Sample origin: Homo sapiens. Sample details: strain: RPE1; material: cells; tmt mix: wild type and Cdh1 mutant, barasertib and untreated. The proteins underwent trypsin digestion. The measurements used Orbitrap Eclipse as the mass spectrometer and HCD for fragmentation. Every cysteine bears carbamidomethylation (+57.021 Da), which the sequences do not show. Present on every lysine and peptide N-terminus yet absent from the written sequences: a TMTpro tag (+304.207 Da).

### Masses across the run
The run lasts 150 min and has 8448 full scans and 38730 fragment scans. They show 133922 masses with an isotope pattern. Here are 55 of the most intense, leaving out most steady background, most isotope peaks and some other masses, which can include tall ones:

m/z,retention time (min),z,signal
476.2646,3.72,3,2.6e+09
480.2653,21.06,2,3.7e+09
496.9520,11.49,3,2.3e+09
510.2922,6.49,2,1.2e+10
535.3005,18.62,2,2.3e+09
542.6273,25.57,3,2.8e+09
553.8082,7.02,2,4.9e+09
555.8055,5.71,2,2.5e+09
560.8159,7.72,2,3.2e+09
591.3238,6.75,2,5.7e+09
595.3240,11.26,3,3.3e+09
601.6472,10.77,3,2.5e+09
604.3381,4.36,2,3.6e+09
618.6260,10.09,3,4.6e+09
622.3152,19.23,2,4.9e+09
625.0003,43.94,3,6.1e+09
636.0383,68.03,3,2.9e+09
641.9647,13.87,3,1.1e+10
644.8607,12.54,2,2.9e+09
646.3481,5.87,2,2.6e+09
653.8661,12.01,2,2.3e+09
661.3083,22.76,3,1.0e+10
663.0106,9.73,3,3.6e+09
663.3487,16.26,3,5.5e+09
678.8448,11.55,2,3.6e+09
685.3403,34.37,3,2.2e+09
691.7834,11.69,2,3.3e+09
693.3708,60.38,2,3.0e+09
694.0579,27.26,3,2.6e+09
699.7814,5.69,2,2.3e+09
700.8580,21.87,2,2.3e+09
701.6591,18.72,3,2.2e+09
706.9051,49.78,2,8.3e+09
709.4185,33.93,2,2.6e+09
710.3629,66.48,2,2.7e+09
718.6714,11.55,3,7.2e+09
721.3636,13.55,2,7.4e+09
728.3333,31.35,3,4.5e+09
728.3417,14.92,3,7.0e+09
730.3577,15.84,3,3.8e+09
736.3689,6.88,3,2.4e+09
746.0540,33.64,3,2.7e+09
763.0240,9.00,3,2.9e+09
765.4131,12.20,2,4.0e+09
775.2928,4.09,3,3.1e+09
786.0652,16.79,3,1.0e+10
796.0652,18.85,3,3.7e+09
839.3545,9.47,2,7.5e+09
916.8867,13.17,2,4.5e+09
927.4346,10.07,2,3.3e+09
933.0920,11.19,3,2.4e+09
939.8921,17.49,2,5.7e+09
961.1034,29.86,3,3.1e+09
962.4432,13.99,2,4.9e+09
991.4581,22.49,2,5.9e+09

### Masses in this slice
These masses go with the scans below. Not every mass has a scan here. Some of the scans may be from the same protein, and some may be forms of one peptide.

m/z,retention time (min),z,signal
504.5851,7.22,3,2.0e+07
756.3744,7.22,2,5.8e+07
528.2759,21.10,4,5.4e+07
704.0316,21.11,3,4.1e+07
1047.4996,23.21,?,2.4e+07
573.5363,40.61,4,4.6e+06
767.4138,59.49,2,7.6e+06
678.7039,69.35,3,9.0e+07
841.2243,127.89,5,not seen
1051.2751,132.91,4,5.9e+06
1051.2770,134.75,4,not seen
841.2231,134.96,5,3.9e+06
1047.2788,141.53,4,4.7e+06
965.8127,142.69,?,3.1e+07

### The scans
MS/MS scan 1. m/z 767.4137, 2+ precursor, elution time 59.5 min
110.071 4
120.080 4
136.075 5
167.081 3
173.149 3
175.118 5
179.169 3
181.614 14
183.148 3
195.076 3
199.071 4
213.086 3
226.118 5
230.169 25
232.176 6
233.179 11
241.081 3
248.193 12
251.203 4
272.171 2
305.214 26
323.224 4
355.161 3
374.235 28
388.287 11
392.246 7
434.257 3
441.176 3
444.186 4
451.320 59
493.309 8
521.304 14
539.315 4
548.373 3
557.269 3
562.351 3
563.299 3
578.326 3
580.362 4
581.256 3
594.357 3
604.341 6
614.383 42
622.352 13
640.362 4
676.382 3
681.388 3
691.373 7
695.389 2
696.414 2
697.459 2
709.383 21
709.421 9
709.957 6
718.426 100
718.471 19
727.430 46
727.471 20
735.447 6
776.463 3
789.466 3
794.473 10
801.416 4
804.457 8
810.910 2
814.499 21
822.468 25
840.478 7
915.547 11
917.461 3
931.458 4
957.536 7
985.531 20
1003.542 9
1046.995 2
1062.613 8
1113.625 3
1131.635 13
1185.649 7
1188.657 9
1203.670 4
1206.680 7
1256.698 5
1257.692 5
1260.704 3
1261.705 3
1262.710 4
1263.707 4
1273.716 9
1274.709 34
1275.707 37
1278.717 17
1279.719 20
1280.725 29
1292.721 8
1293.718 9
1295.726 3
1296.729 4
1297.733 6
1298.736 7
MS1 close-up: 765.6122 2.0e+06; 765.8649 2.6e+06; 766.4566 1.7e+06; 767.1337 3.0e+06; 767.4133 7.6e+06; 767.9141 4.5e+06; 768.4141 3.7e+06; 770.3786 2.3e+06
Annotated peaks:
- 120.080: imm F
- 136.075: imm Y
- 305.214: intact tag
- 451.320: y1
- 521.304: b2-H3PO4
- 614.383: y2
- 622.352: b3-H3PO4
- 709.383: b4-H3PO4
- 718.426: parent-H3PO4 2+
- 727.471: y3
- 814.499: y4
- 822.468: b5-H3PO4
- 915.547: y5
- 985.531: b6-H3PO4
- 1062.613: y6
Peptide candidates:
  S(+79.97)FTSLYK	90%
  SFT(+79.97)SLYK	5%

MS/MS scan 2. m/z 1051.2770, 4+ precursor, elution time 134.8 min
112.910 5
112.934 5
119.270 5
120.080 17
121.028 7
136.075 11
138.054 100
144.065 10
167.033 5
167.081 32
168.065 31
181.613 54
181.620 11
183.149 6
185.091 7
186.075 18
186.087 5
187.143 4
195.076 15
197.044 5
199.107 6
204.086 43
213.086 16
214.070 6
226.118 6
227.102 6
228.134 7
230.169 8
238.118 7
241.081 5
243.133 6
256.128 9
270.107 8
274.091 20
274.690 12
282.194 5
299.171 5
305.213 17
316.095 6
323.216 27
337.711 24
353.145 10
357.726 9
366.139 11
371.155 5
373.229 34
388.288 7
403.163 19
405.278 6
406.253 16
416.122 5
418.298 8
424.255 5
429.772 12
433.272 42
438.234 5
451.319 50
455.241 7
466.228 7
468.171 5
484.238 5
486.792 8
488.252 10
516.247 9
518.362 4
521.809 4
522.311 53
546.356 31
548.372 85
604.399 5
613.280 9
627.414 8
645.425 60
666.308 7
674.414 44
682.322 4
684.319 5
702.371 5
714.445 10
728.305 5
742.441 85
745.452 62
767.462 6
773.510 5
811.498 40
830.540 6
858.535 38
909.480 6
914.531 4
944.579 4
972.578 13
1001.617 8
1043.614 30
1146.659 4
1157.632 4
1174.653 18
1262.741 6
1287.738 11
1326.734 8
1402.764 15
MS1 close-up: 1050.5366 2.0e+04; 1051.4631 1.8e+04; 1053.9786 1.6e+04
Annotated peaks:
- 120.080: imm F
- 167.081: int PS-H2O
- 185.091: int PS
- 186.087: int NA
- 213.086: int DP
- 228.134: int IN
- 238.118: int PSA-H2O
- 243.133: int LE
- 256.128: int PSA
- 270.107: int PDG
- 274.690: y2 2+
- 299.171: int AIN
- 305.213: intact tag
- 323.216: y3 2+
- 357.726: y4-H3PO4 2+
- 371.155: int PDGT
- 403.163: int PSAM(+15.99)
- 405.278: a1
- 406.253: y5-H3PO4 2+
- 433.272: b1
- 451.319: y1
- 455.241: y5 2+
- 484.238: int PDGTL
- 516.247: int PSAM(+15.99)L
- 518.362: a2
- 546.356: b2
- 548.372: y2
- 613.280: int PDGTLE
- 627.414: y3-H2O
- 645.425: y3
- 674.414: b3
- 714.445: y4-H3PO4
- 745.452: b4
- 811.498: y5-H3PO4
- 830.540: a5
- 858.535: b5
- 909.480: y5
- 944.579: a6
- 972.578: b6
- 1043.614: b7
- 1146.659: a8
- 1157.632: b8-NH3
- 1174.653: b8
- 1287.738: b9
- 1326.734: y10-H3PO4
- 1402.764: b10
Peptide candidates:
  QLQAINAMIDPDGTLEALNNM(+15.99)GFPSAM(+15.99)LPS(+79.97)PPK	99%

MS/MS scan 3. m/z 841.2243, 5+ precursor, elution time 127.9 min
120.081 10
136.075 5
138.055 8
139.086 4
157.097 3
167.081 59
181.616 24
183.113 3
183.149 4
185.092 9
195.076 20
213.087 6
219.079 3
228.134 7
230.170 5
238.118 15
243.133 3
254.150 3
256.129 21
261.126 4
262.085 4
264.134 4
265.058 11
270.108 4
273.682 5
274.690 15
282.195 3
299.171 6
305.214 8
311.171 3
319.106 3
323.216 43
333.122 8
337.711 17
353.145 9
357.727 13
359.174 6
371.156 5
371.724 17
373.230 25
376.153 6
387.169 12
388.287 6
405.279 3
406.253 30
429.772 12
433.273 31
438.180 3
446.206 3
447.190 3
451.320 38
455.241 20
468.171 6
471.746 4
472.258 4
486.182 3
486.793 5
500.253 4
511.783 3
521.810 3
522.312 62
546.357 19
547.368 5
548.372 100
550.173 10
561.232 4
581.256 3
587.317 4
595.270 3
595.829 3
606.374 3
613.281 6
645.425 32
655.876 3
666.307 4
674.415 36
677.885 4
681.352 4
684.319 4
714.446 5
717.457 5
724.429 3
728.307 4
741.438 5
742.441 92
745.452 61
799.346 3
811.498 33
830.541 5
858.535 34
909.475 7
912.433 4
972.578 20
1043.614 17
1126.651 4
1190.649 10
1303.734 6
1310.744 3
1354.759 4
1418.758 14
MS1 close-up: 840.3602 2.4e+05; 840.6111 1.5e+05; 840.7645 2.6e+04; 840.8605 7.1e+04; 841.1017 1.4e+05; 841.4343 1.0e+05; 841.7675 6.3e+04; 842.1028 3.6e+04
Same neutral mass as scan 2, in a different charge state, but 7 min earlier. A modification may sit on another residue here, which would move the fragments between the two sites. Shared peaks include that scan's b7, y1, y2, y2 2+, y3, y3 2+, y5 and y5 2+.
Annotated peaks:
- 120.081: imm F
- 157.097: int PS-CO
- 167.081: int PS-H2O
- 185.092: int PS
- 213.087: int DP
- 219.079: int AM(+15.99)
- 228.134: int IN
- 238.118: int PSA-H2O
- 243.133: int LE
- 256.129: int PSA
- 261.126: int M(+15.99)I
- 262.085: int NM(+15.99)
- 265.058: int PS(+79.97)
- 270.108: int PDG
- 274.690: y2 2+
- 299.171: int AIN
- 305.214: intact tag
- 319.106: int NM(+15.99)G
- 323.216: y3 2+
- 333.122: int NAM(+15.99)
- 357.727: y4-H3PO4 2+
- 371.156: int PDGT
- 376.153: int M(+15.99)ID
- 387.169: int PSAM
- 405.279: a1
- 406.253: y5-H3PO4 2+
- 433.273: b1
- 446.206: int INAM(+15.99)
- 447.190: int AM(+15.99)ID
- 451.320: y1
- 455.241: y5 2+
- 500.253: int PSAML
- 511.783: y6 2+
- 546.357: b2
- 548.372: y2
- 613.281: int PDGTLE
- 645.425: y3
- 655.876: y10-H3PO4 2+
- 674.415: b3
- 714.446: y4-H3PO4
- 717.457: a4
- 745.452: b4
- 811.498: y5-H3PO4
- 830.541: a5
- 858.535: b5
- 909.475: y5
- 972.578: b6
- 1043.614: b7
- 1126.651: y8-H3PO4
- 1190.649: b8
- 1303.734: b9
- 1310.744: y10-H3PO4
- 1354.759: b10-CH4SO
- 1418.758: b10
Peptide candidates:
  QLQAINAM(+15.99)IDPDGTLEALNNM(+15.99)GFPSAMLPS(+79.97)PPK	98%

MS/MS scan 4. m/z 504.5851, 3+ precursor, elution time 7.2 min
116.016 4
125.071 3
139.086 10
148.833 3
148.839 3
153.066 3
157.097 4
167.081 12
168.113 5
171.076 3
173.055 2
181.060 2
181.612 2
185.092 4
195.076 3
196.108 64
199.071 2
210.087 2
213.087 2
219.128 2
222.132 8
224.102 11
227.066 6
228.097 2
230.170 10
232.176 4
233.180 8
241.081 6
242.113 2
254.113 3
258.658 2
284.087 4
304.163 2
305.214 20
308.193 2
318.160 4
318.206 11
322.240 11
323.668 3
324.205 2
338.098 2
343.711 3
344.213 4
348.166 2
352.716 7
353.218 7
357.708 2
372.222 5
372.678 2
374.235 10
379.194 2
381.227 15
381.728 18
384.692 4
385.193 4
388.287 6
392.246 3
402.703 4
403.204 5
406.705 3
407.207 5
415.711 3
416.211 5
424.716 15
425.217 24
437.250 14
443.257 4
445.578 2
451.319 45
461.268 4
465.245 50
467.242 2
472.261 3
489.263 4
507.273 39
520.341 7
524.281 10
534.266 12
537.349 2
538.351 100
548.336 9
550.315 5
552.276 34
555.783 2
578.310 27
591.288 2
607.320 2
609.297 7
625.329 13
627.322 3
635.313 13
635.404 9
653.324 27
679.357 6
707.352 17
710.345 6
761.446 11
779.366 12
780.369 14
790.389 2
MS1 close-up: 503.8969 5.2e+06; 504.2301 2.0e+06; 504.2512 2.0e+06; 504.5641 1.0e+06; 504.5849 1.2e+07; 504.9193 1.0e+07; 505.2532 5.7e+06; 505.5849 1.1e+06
Annotated peaks:
- 157.097: int PS-CO
- 167.081: int PS-H2O
- 185.092: int PS
- 305.214: intact tag
- 318.206: y3 2+
- 352.716: y4-H3PO4 2+
- 381.227: y5-H3PO4 2+
- 437.250: a1
- 451.319: y1
- 465.245: b1
- 520.341: y2-H2O
- 524.281: a2
- 534.266: b2-H2O
- 538.351: y2
- 552.276: b2
- 625.329: a3
- 635.313: b3-H2O
- 635.404: y3
- 653.324: b3
- 710.345: b4
- 761.446: y5-H3PO4
- 779.366: b5-H3PO4
Peptide candidates:
  CSTGS(+79.97)PSK	99%

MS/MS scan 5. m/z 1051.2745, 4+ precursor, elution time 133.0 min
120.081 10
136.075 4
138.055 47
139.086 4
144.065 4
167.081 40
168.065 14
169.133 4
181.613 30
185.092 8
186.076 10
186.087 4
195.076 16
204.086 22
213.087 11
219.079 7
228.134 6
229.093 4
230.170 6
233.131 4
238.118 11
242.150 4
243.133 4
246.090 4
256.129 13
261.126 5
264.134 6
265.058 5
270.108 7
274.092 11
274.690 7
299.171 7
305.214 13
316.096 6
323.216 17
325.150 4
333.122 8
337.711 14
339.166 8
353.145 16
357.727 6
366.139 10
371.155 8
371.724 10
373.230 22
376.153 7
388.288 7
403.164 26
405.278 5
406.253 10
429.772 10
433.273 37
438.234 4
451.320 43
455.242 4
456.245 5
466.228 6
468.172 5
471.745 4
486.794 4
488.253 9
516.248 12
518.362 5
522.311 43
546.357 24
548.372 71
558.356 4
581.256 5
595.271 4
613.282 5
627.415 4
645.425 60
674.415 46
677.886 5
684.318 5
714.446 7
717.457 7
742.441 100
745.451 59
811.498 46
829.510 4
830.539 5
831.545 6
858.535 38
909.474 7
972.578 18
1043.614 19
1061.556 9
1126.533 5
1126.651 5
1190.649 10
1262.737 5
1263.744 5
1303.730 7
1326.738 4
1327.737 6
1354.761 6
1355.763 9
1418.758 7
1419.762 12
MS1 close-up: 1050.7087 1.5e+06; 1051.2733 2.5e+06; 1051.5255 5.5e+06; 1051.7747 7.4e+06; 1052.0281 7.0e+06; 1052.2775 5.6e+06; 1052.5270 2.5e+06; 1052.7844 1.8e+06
Same precursor as scan 2, but 2 min earlier. A modification may sit on another residue here, which would move the fragments between the two sites. The peaks in common include scan 2's b7, y1, y2, y2 2+, y3, y3 2+, y5 and y5 2+.
Annotated peaks:
- 120.081: imm F
- 167.081: int PS-H2O
- 185.092: int PS
- 186.087: int NA
- 213.087: int DP
- 219.079: int AM(+15.99)
- 228.134: int IN
- 229.093: int NN
- 233.131: int M(+15.99)I-CO
- 238.118: int PSA-H2O
- 242.150: int LQ
- 243.133: int LE
- 246.090: int NM
- 256.129: int PSA
- 261.126: int M(+15.99)I
- 265.058: int PS(+79.97)
- 270.108: int PDG
- 274.690: y2 2+
- 299.171: int AIN
- 305.214: intact tag
- 323.216: y3 2+
- 333.122: int NAM(+15.99)
- 357.727: y4-H3PO4 2+
- 371.155: int PDGT
- 376.153: int M(+15.99)ID
- 403.164: int PSAM(+15.99)
- 405.278: a1
- 406.253: y5-H3PO4 2+
- 433.273: b1
- 451.320: y1
- 455.242: y5 2+
- 516.248: int PSAM(+15.99)L
- 518.362: a2
- 546.357: b2
- 548.372: y2
- 613.282: int PDGTLE
- 627.415: y3-H2O
- 645.425: y3
- 674.415: b3
- 714.446: y4-H3PO4
- 717.457: a4
- 745.451: b4
- 811.498: y5-H3PO4
- 830.539: a5
- 831.545: a5 M+1
- 858.535: b5
- 909.474: y5
- 972.578: b6
- 1043.614: b7
- 1126.651: b8-CH4SO
- 1190.649: b8
- 1303.730: b9
- 1326.738: y10-H3PO4
- 1327.737: y10-H3PO4 M+1
- 1354.761: b10-CH4SO
- 1355.763: b10-CH4SO M+1
- 1418.758: b10
Peptide candidates:
  QLQAINAM(+15.99)IDPDGTLEALNNMGFPSAM(+15.99)LPS(+79.97)PPK	90%
  QLQAINAM(+15.99)IDPDGTLEALNNM(+15.99)GFPSAMLPS(+79.97)PPK	5%

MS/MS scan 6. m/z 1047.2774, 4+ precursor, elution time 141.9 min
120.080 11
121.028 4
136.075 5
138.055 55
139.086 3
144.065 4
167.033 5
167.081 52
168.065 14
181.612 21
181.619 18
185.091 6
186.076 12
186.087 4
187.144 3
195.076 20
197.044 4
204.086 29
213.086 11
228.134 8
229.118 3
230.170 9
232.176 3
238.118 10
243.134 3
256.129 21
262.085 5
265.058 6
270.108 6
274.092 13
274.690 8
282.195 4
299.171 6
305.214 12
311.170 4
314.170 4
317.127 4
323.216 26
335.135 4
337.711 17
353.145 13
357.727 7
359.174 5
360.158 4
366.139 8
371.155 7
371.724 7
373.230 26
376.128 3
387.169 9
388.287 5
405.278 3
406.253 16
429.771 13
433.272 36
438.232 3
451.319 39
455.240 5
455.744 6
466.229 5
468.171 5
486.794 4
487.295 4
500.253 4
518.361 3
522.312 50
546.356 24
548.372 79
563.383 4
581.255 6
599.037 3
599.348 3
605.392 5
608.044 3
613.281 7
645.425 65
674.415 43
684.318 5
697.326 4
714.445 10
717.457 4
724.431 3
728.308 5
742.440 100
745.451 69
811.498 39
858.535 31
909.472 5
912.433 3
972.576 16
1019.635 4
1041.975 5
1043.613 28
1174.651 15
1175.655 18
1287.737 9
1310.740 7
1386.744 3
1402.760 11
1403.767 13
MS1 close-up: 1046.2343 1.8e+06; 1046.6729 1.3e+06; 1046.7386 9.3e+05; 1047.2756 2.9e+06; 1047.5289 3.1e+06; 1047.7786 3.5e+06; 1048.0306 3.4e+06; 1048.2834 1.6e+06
Compared with scan 5, this peptide measures about 15.99 Da lighter. Recurring here: scan 5's b7, y1, y2, y2 2+, y3, y3 2+, y5 and y5 2+. Shifted by that mass: that scan's b8 to 1174.651, b9 to 1287.737, b10 to 1402.760.
Annotated peaks:
- 120.080: imm F
- 167.081: int PS-H2O
- 185.091: int PS
- 186.087: int NA
- 213.086: int DP
- 228.134: int IN
- 229.118: int ID
- 238.118: int PSA-H2O
- 243.134: int LE
- 256.129: int PSA
- 262.085: int NM(+15.99)
- 265.058: int PS(+79.97)
- 270.108: int PDG
- 274.690: y2 2+
- 299.171: int AIN
- 305.214: intact tag
- 314.170: int LEA
- 317.127: int NAM
- 323.216: y3 2+
- 357.727: y4-H3PO4 2+
- 360.158: int MID
- 371.155: int PDGT
- 376.128: int NNM(+15.99)
- 387.169: int PSAM
- 405.278: a1
- 406.253: y5-H3PO4 2+
- 433.272: b1
- 451.319: y1
- 455.240: y5 2+
- 500.253: int PSAML
- 518.361: a2
- 546.356: b2
- 548.372: y2
- 613.281: int PDGTLE
- 645.425: y3
- 674.415: b3
- 714.445: y4-H3PO4
- 717.457: a4
- 745.451: b4
- 811.498: y5-H3PO4
- 858.535: b5
- 909.472: y5
- 972.576: b6
- 1043.613: b7
- 1174.651: b8
- 1175.655: b8 M+1
- 1287.737: b9
- 1310.740: y10-H3PO4
- 1402.760: b10
- 1403.767: b10 M+1
Peptide candidates:
  QLQAINAMIDPDGTLEALNNM(+15.99)GFPSAMLPS(+79.97)PPK	80%
  QLQAINAMIDPDGTLEALNNMGFPSAM(+15.99)LPS(+79.97)PPK	20%

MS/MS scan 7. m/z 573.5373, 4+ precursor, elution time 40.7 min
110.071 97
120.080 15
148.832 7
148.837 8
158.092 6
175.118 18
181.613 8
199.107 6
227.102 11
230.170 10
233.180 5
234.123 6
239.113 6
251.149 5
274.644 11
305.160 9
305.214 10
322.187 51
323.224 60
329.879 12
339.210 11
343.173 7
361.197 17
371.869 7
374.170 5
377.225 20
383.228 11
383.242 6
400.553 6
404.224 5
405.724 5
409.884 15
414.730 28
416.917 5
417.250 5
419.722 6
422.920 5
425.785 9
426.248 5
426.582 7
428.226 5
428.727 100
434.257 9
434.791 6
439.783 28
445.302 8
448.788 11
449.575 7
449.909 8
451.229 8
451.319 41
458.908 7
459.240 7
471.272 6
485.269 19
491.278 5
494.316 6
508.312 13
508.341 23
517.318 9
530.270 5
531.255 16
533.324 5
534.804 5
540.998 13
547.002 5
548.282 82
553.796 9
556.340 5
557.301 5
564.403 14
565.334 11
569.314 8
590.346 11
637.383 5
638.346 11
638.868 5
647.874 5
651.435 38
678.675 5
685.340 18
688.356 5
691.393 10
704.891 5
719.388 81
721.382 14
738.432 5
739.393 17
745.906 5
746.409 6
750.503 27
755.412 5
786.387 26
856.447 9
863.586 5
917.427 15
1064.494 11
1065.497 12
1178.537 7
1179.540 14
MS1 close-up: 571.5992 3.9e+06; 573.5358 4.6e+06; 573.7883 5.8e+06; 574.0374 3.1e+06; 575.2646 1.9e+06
Annotated peaks: none
Peptide candidates: unassigned

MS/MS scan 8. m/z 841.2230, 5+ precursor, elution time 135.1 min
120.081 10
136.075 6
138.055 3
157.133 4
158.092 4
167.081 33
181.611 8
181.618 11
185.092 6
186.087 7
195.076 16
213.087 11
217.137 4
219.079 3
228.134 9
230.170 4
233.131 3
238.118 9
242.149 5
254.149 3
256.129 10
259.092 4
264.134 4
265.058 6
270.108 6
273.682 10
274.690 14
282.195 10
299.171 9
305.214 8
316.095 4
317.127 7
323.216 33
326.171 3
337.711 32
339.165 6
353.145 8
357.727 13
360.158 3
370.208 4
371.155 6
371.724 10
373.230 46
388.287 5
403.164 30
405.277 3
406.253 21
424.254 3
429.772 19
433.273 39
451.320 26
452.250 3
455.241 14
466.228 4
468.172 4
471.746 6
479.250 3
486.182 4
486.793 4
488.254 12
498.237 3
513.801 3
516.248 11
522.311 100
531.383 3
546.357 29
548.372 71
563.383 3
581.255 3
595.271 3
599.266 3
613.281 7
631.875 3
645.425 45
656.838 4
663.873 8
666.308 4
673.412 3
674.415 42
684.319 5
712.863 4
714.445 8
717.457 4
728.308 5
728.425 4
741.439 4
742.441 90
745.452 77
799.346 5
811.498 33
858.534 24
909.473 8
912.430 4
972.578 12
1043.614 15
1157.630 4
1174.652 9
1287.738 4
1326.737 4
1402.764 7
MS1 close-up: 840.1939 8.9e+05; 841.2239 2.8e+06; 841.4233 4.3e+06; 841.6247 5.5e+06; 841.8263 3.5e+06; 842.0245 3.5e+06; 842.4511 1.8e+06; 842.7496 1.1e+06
The same neutral mass as scan 2, in a different charge state and at about the same time. The peaks in common include scan 2's b10, y1, y2, y2 2+, y3, y3 2+, y5 and y5 2+.
Annotated peaks:
- 120.081: imm F
- 158.092: int NA-CO
- 167.081: int PS-H2O
- 185.092: int PS
- 186.087: int NA
- 213.087: int DP
- 219.079: int AM(+15.99)
- 228.134: int IN
- 238.118: int PSA-H2O
- 242.149: int LQ
- 256.129: int PSA
- 265.058: int PS(+79.97)
- 270.108: int PDG
- 274.690: y2 2+
- 299.171: int AIN
- 305.214: intact tag
- 317.127: int NAM
- 323.216: y3 2+
- 326.171: int IDP
- 357.727: y4-H3PO4 2+
- 360.158: int MID
- 370.208: int AINA
- 371.155: int PDGT
- 403.164: int PSAM(+15.99)
- 405.277: a1
- 406.253: y5-H3PO4 2+
- 433.273: b1
- 451.320: y1
- 455.241: y5 2+
- 516.248: int PSAM(+15.99)L
- 546.357: b2
- 548.372: y2
- 613.281: int PDGTLE
- 645.425: y3
- 663.873: y10-H3PO4 2+
- 674.415: b3
- 712.863: y10 2+
- 714.445: y4-H3PO4
- 717.457: a4
- 728.425: b4-NH3
- 745.452: b4
- 811.498: y5-H3PO4
- 858.534: b5
- 909.473: y5
- 972.578: b6
- 1043.614: b7
- 1157.630: b8-NH3
- 1174.652: b8
- 1287.738: b9
- 1326.737: y10-H3PO4
- 1402.764: b10
Peptide candidates:
  QLQAINAMIDPDGTLEALNNM(+15.99)GFPSAM(+15.99)LPS(+79.97)PPK	99%

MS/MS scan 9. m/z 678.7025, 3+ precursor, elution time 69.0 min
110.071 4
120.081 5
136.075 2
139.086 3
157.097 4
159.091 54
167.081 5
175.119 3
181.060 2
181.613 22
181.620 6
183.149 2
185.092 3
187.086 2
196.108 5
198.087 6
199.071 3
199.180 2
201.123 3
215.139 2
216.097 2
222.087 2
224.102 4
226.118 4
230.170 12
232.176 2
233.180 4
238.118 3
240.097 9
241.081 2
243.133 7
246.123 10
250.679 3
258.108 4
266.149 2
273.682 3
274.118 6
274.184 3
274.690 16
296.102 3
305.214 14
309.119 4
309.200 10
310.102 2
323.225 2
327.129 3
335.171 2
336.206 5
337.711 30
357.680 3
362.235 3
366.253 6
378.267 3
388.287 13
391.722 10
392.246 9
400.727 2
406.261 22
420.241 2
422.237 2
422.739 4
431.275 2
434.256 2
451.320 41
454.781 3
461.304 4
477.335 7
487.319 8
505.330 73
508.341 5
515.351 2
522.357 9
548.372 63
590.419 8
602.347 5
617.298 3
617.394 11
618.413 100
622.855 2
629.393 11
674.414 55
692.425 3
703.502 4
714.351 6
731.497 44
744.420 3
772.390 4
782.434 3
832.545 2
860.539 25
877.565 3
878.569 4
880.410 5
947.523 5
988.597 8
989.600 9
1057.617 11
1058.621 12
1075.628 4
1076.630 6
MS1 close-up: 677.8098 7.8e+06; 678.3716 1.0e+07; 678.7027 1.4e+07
Annotated peaks: none
Peptide candidates: unidentified

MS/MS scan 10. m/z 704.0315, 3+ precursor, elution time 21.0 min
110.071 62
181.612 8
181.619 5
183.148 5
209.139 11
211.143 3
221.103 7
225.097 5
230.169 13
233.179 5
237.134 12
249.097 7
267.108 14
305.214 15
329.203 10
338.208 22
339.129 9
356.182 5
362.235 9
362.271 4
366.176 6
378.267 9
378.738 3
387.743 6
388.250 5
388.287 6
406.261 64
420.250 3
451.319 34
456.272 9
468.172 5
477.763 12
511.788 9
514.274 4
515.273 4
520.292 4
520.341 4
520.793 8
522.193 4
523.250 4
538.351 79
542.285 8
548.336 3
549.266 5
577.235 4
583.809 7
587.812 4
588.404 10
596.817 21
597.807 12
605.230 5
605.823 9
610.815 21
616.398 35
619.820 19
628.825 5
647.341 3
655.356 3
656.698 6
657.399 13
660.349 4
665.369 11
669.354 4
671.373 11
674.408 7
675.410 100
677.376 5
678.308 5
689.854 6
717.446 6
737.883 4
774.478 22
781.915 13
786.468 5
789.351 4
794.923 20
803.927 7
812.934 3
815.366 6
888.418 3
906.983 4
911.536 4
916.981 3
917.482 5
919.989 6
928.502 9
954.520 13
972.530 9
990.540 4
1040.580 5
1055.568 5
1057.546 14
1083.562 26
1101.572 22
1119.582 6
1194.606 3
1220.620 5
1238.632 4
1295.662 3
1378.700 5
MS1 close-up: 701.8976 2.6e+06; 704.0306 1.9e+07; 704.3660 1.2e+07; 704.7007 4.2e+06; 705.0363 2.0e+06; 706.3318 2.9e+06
Annotated peaks:
- 110.071: imm H
- 183.148: int PL-CO
- 209.139: int HV-CO
- 211.143: int PL
- 225.097: int HS
- 237.134: int HV
- 249.097: int EH-H2O
- 267.108: int EH
- 305.214: intact tag
- 329.203: y3-H2O 2+
- 338.208: y3 2+
- 366.176: int EHV
- 378.267: a1
- 378.738: y4-H2O 2+
- 387.743: y4 2+
- 406.261: b1
- 451.319: y1
- 456.272: y5 2+
- 511.788: y6-H2O 2+
- 520.341: y2-H2O
- 520.793: y6 2+
- 538.351: y2
- 588.404: a3
- 616.398: b3
- 619.820: b9-H3PO4 2+
- 657.399: y3-H2O
- 669.354: b10-H3PO4 2+
- 671.373: parent-H3PO4 3+
- 675.410: y3
- 717.446: b4
- 737.883: b11-H3PO4 2+
- 774.478: y4
- 786.468: b5-H3PO4
- 803.927: y12-H3PO4 2+
- 911.536: y5
- 972.530: b7-H3PO4
- 1040.580: y6
- 1101.572: b8-H3PO4
- 1238.632: b9-H3PO4
- 1295.662: y9-H3PO4
Peptide candidates:
  TPLTS(+79.97)ADEHVHSK	98%

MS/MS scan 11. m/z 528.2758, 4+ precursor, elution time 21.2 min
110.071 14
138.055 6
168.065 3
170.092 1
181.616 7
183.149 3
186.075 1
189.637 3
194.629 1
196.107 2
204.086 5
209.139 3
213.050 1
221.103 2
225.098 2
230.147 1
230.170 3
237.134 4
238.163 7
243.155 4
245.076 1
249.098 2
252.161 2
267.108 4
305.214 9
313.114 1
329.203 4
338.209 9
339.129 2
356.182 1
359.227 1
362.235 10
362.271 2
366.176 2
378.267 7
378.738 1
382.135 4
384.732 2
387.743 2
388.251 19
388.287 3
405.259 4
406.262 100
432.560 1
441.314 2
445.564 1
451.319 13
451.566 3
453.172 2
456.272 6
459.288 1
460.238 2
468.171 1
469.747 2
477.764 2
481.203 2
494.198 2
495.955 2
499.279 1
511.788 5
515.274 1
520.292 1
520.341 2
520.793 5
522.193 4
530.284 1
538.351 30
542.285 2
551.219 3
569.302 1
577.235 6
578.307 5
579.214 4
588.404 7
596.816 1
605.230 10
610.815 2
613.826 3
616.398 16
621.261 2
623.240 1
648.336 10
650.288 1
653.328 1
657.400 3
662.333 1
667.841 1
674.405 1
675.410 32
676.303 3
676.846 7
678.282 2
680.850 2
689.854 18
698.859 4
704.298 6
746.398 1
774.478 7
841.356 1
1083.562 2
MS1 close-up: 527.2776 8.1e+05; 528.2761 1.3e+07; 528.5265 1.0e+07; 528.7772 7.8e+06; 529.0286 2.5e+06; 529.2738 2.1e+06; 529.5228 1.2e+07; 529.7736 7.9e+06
Same neutral mass as scan 10, in a different charge state and at about the same time. Shared peaks include that scan's y1, y2, y3, y3 2+, y4, y4 2+, y5 2+ and y6 2+.
Annotated peaks:
- 110.071: imm H
- 209.139: int HV-CO
- 225.098: int HS
- 237.134: int HV
- 245.076: int DE
- 249.098: int EH-H2O
- 267.108: int EH
- 305.214: intact tag
- 329.203: y3-H2O 2+
- 338.209: y3 2+
- 366.176: int EHV
- 378.267: a1
- 378.738: y4-H2O 2+
- 382.135: int LTS(+79.97)
- 387.743: y4 2+
- 406.262: b1
- 451.319: y1
- 453.172: int LTS(+79.97)A
- 456.272: y5 2+
- 481.203: int DEHV
- 511.788: y6-H2O 2+
- 520.341: y2-H2O
- 520.793: y6 2+
- 538.351: y2
- 569.302: y7-H2O 2+
- 578.307: y7 2+
- 588.404: a3
- 613.826: y8 2+
- 616.398: b3
- 648.336: y9-H3PO4 2+
- 657.400: y3-H2O
- 675.410: y3
- 698.859: y10-H3PO4 2+
- 774.478: y4
Peptide candidates:
  TPLTS(+79.97)ADEHVHSK	98%

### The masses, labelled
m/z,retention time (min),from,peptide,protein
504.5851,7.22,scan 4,CSTGS(+79.97)PSK,CEP170
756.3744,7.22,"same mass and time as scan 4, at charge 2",CSTGS(+79.97)PSK,CEP170
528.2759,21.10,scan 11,TPLTS(+79.97)ADEHVHSK,CEP170
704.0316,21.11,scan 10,TPLTS(+79.97)ADEHVHSK,CEP170
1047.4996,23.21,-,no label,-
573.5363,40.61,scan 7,no label,-
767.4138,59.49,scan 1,S(+79.97)FTSLYK (site uncertain),CEP170
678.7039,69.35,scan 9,no label,-
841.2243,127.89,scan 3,QLQAINAM(+15.99)IDPDGTLEALNNM(+15.99)GFPSAMLPS(+79.97)PPK,CEP170 (or a close relative)
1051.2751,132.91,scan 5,QLQAINAM(+15.99)IDPDGTLEALNNMGFPSAM(+15.99)LPS(+79.97)PPK (site uncertain),CEP170 (or a close relative)
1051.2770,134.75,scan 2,QLQAINAMIDPDGTLEALNNM(+15.99)GFPSAM(+15.99)LPS(+79.97)PPK,CEP170 (or a close relative)
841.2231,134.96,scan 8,QLQAINAMIDPDGTLEALNNM(+15.99)GFPSAM(+15.99)LPS(+79.97)PPK,CEP170 (or a close relative)
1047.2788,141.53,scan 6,QLQAINAMIDPDGTLEALNNM(+15.99)GFPSAMLPS(+79.97)PPK (site uncertain),CEP170 (or a close relative)
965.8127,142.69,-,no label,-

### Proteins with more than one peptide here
- Scans 1, 2, 3, 4, 5, 6, 8, 10 and 11: 4 peptides of Centrosomal protein of 170 kDa (CEP170, Q5SW79). These scans cover residues 958-964, 967-974, 1055-1067 and 1486-1518 of its 1584 residues. 1 of the peptides could also come from a close relative.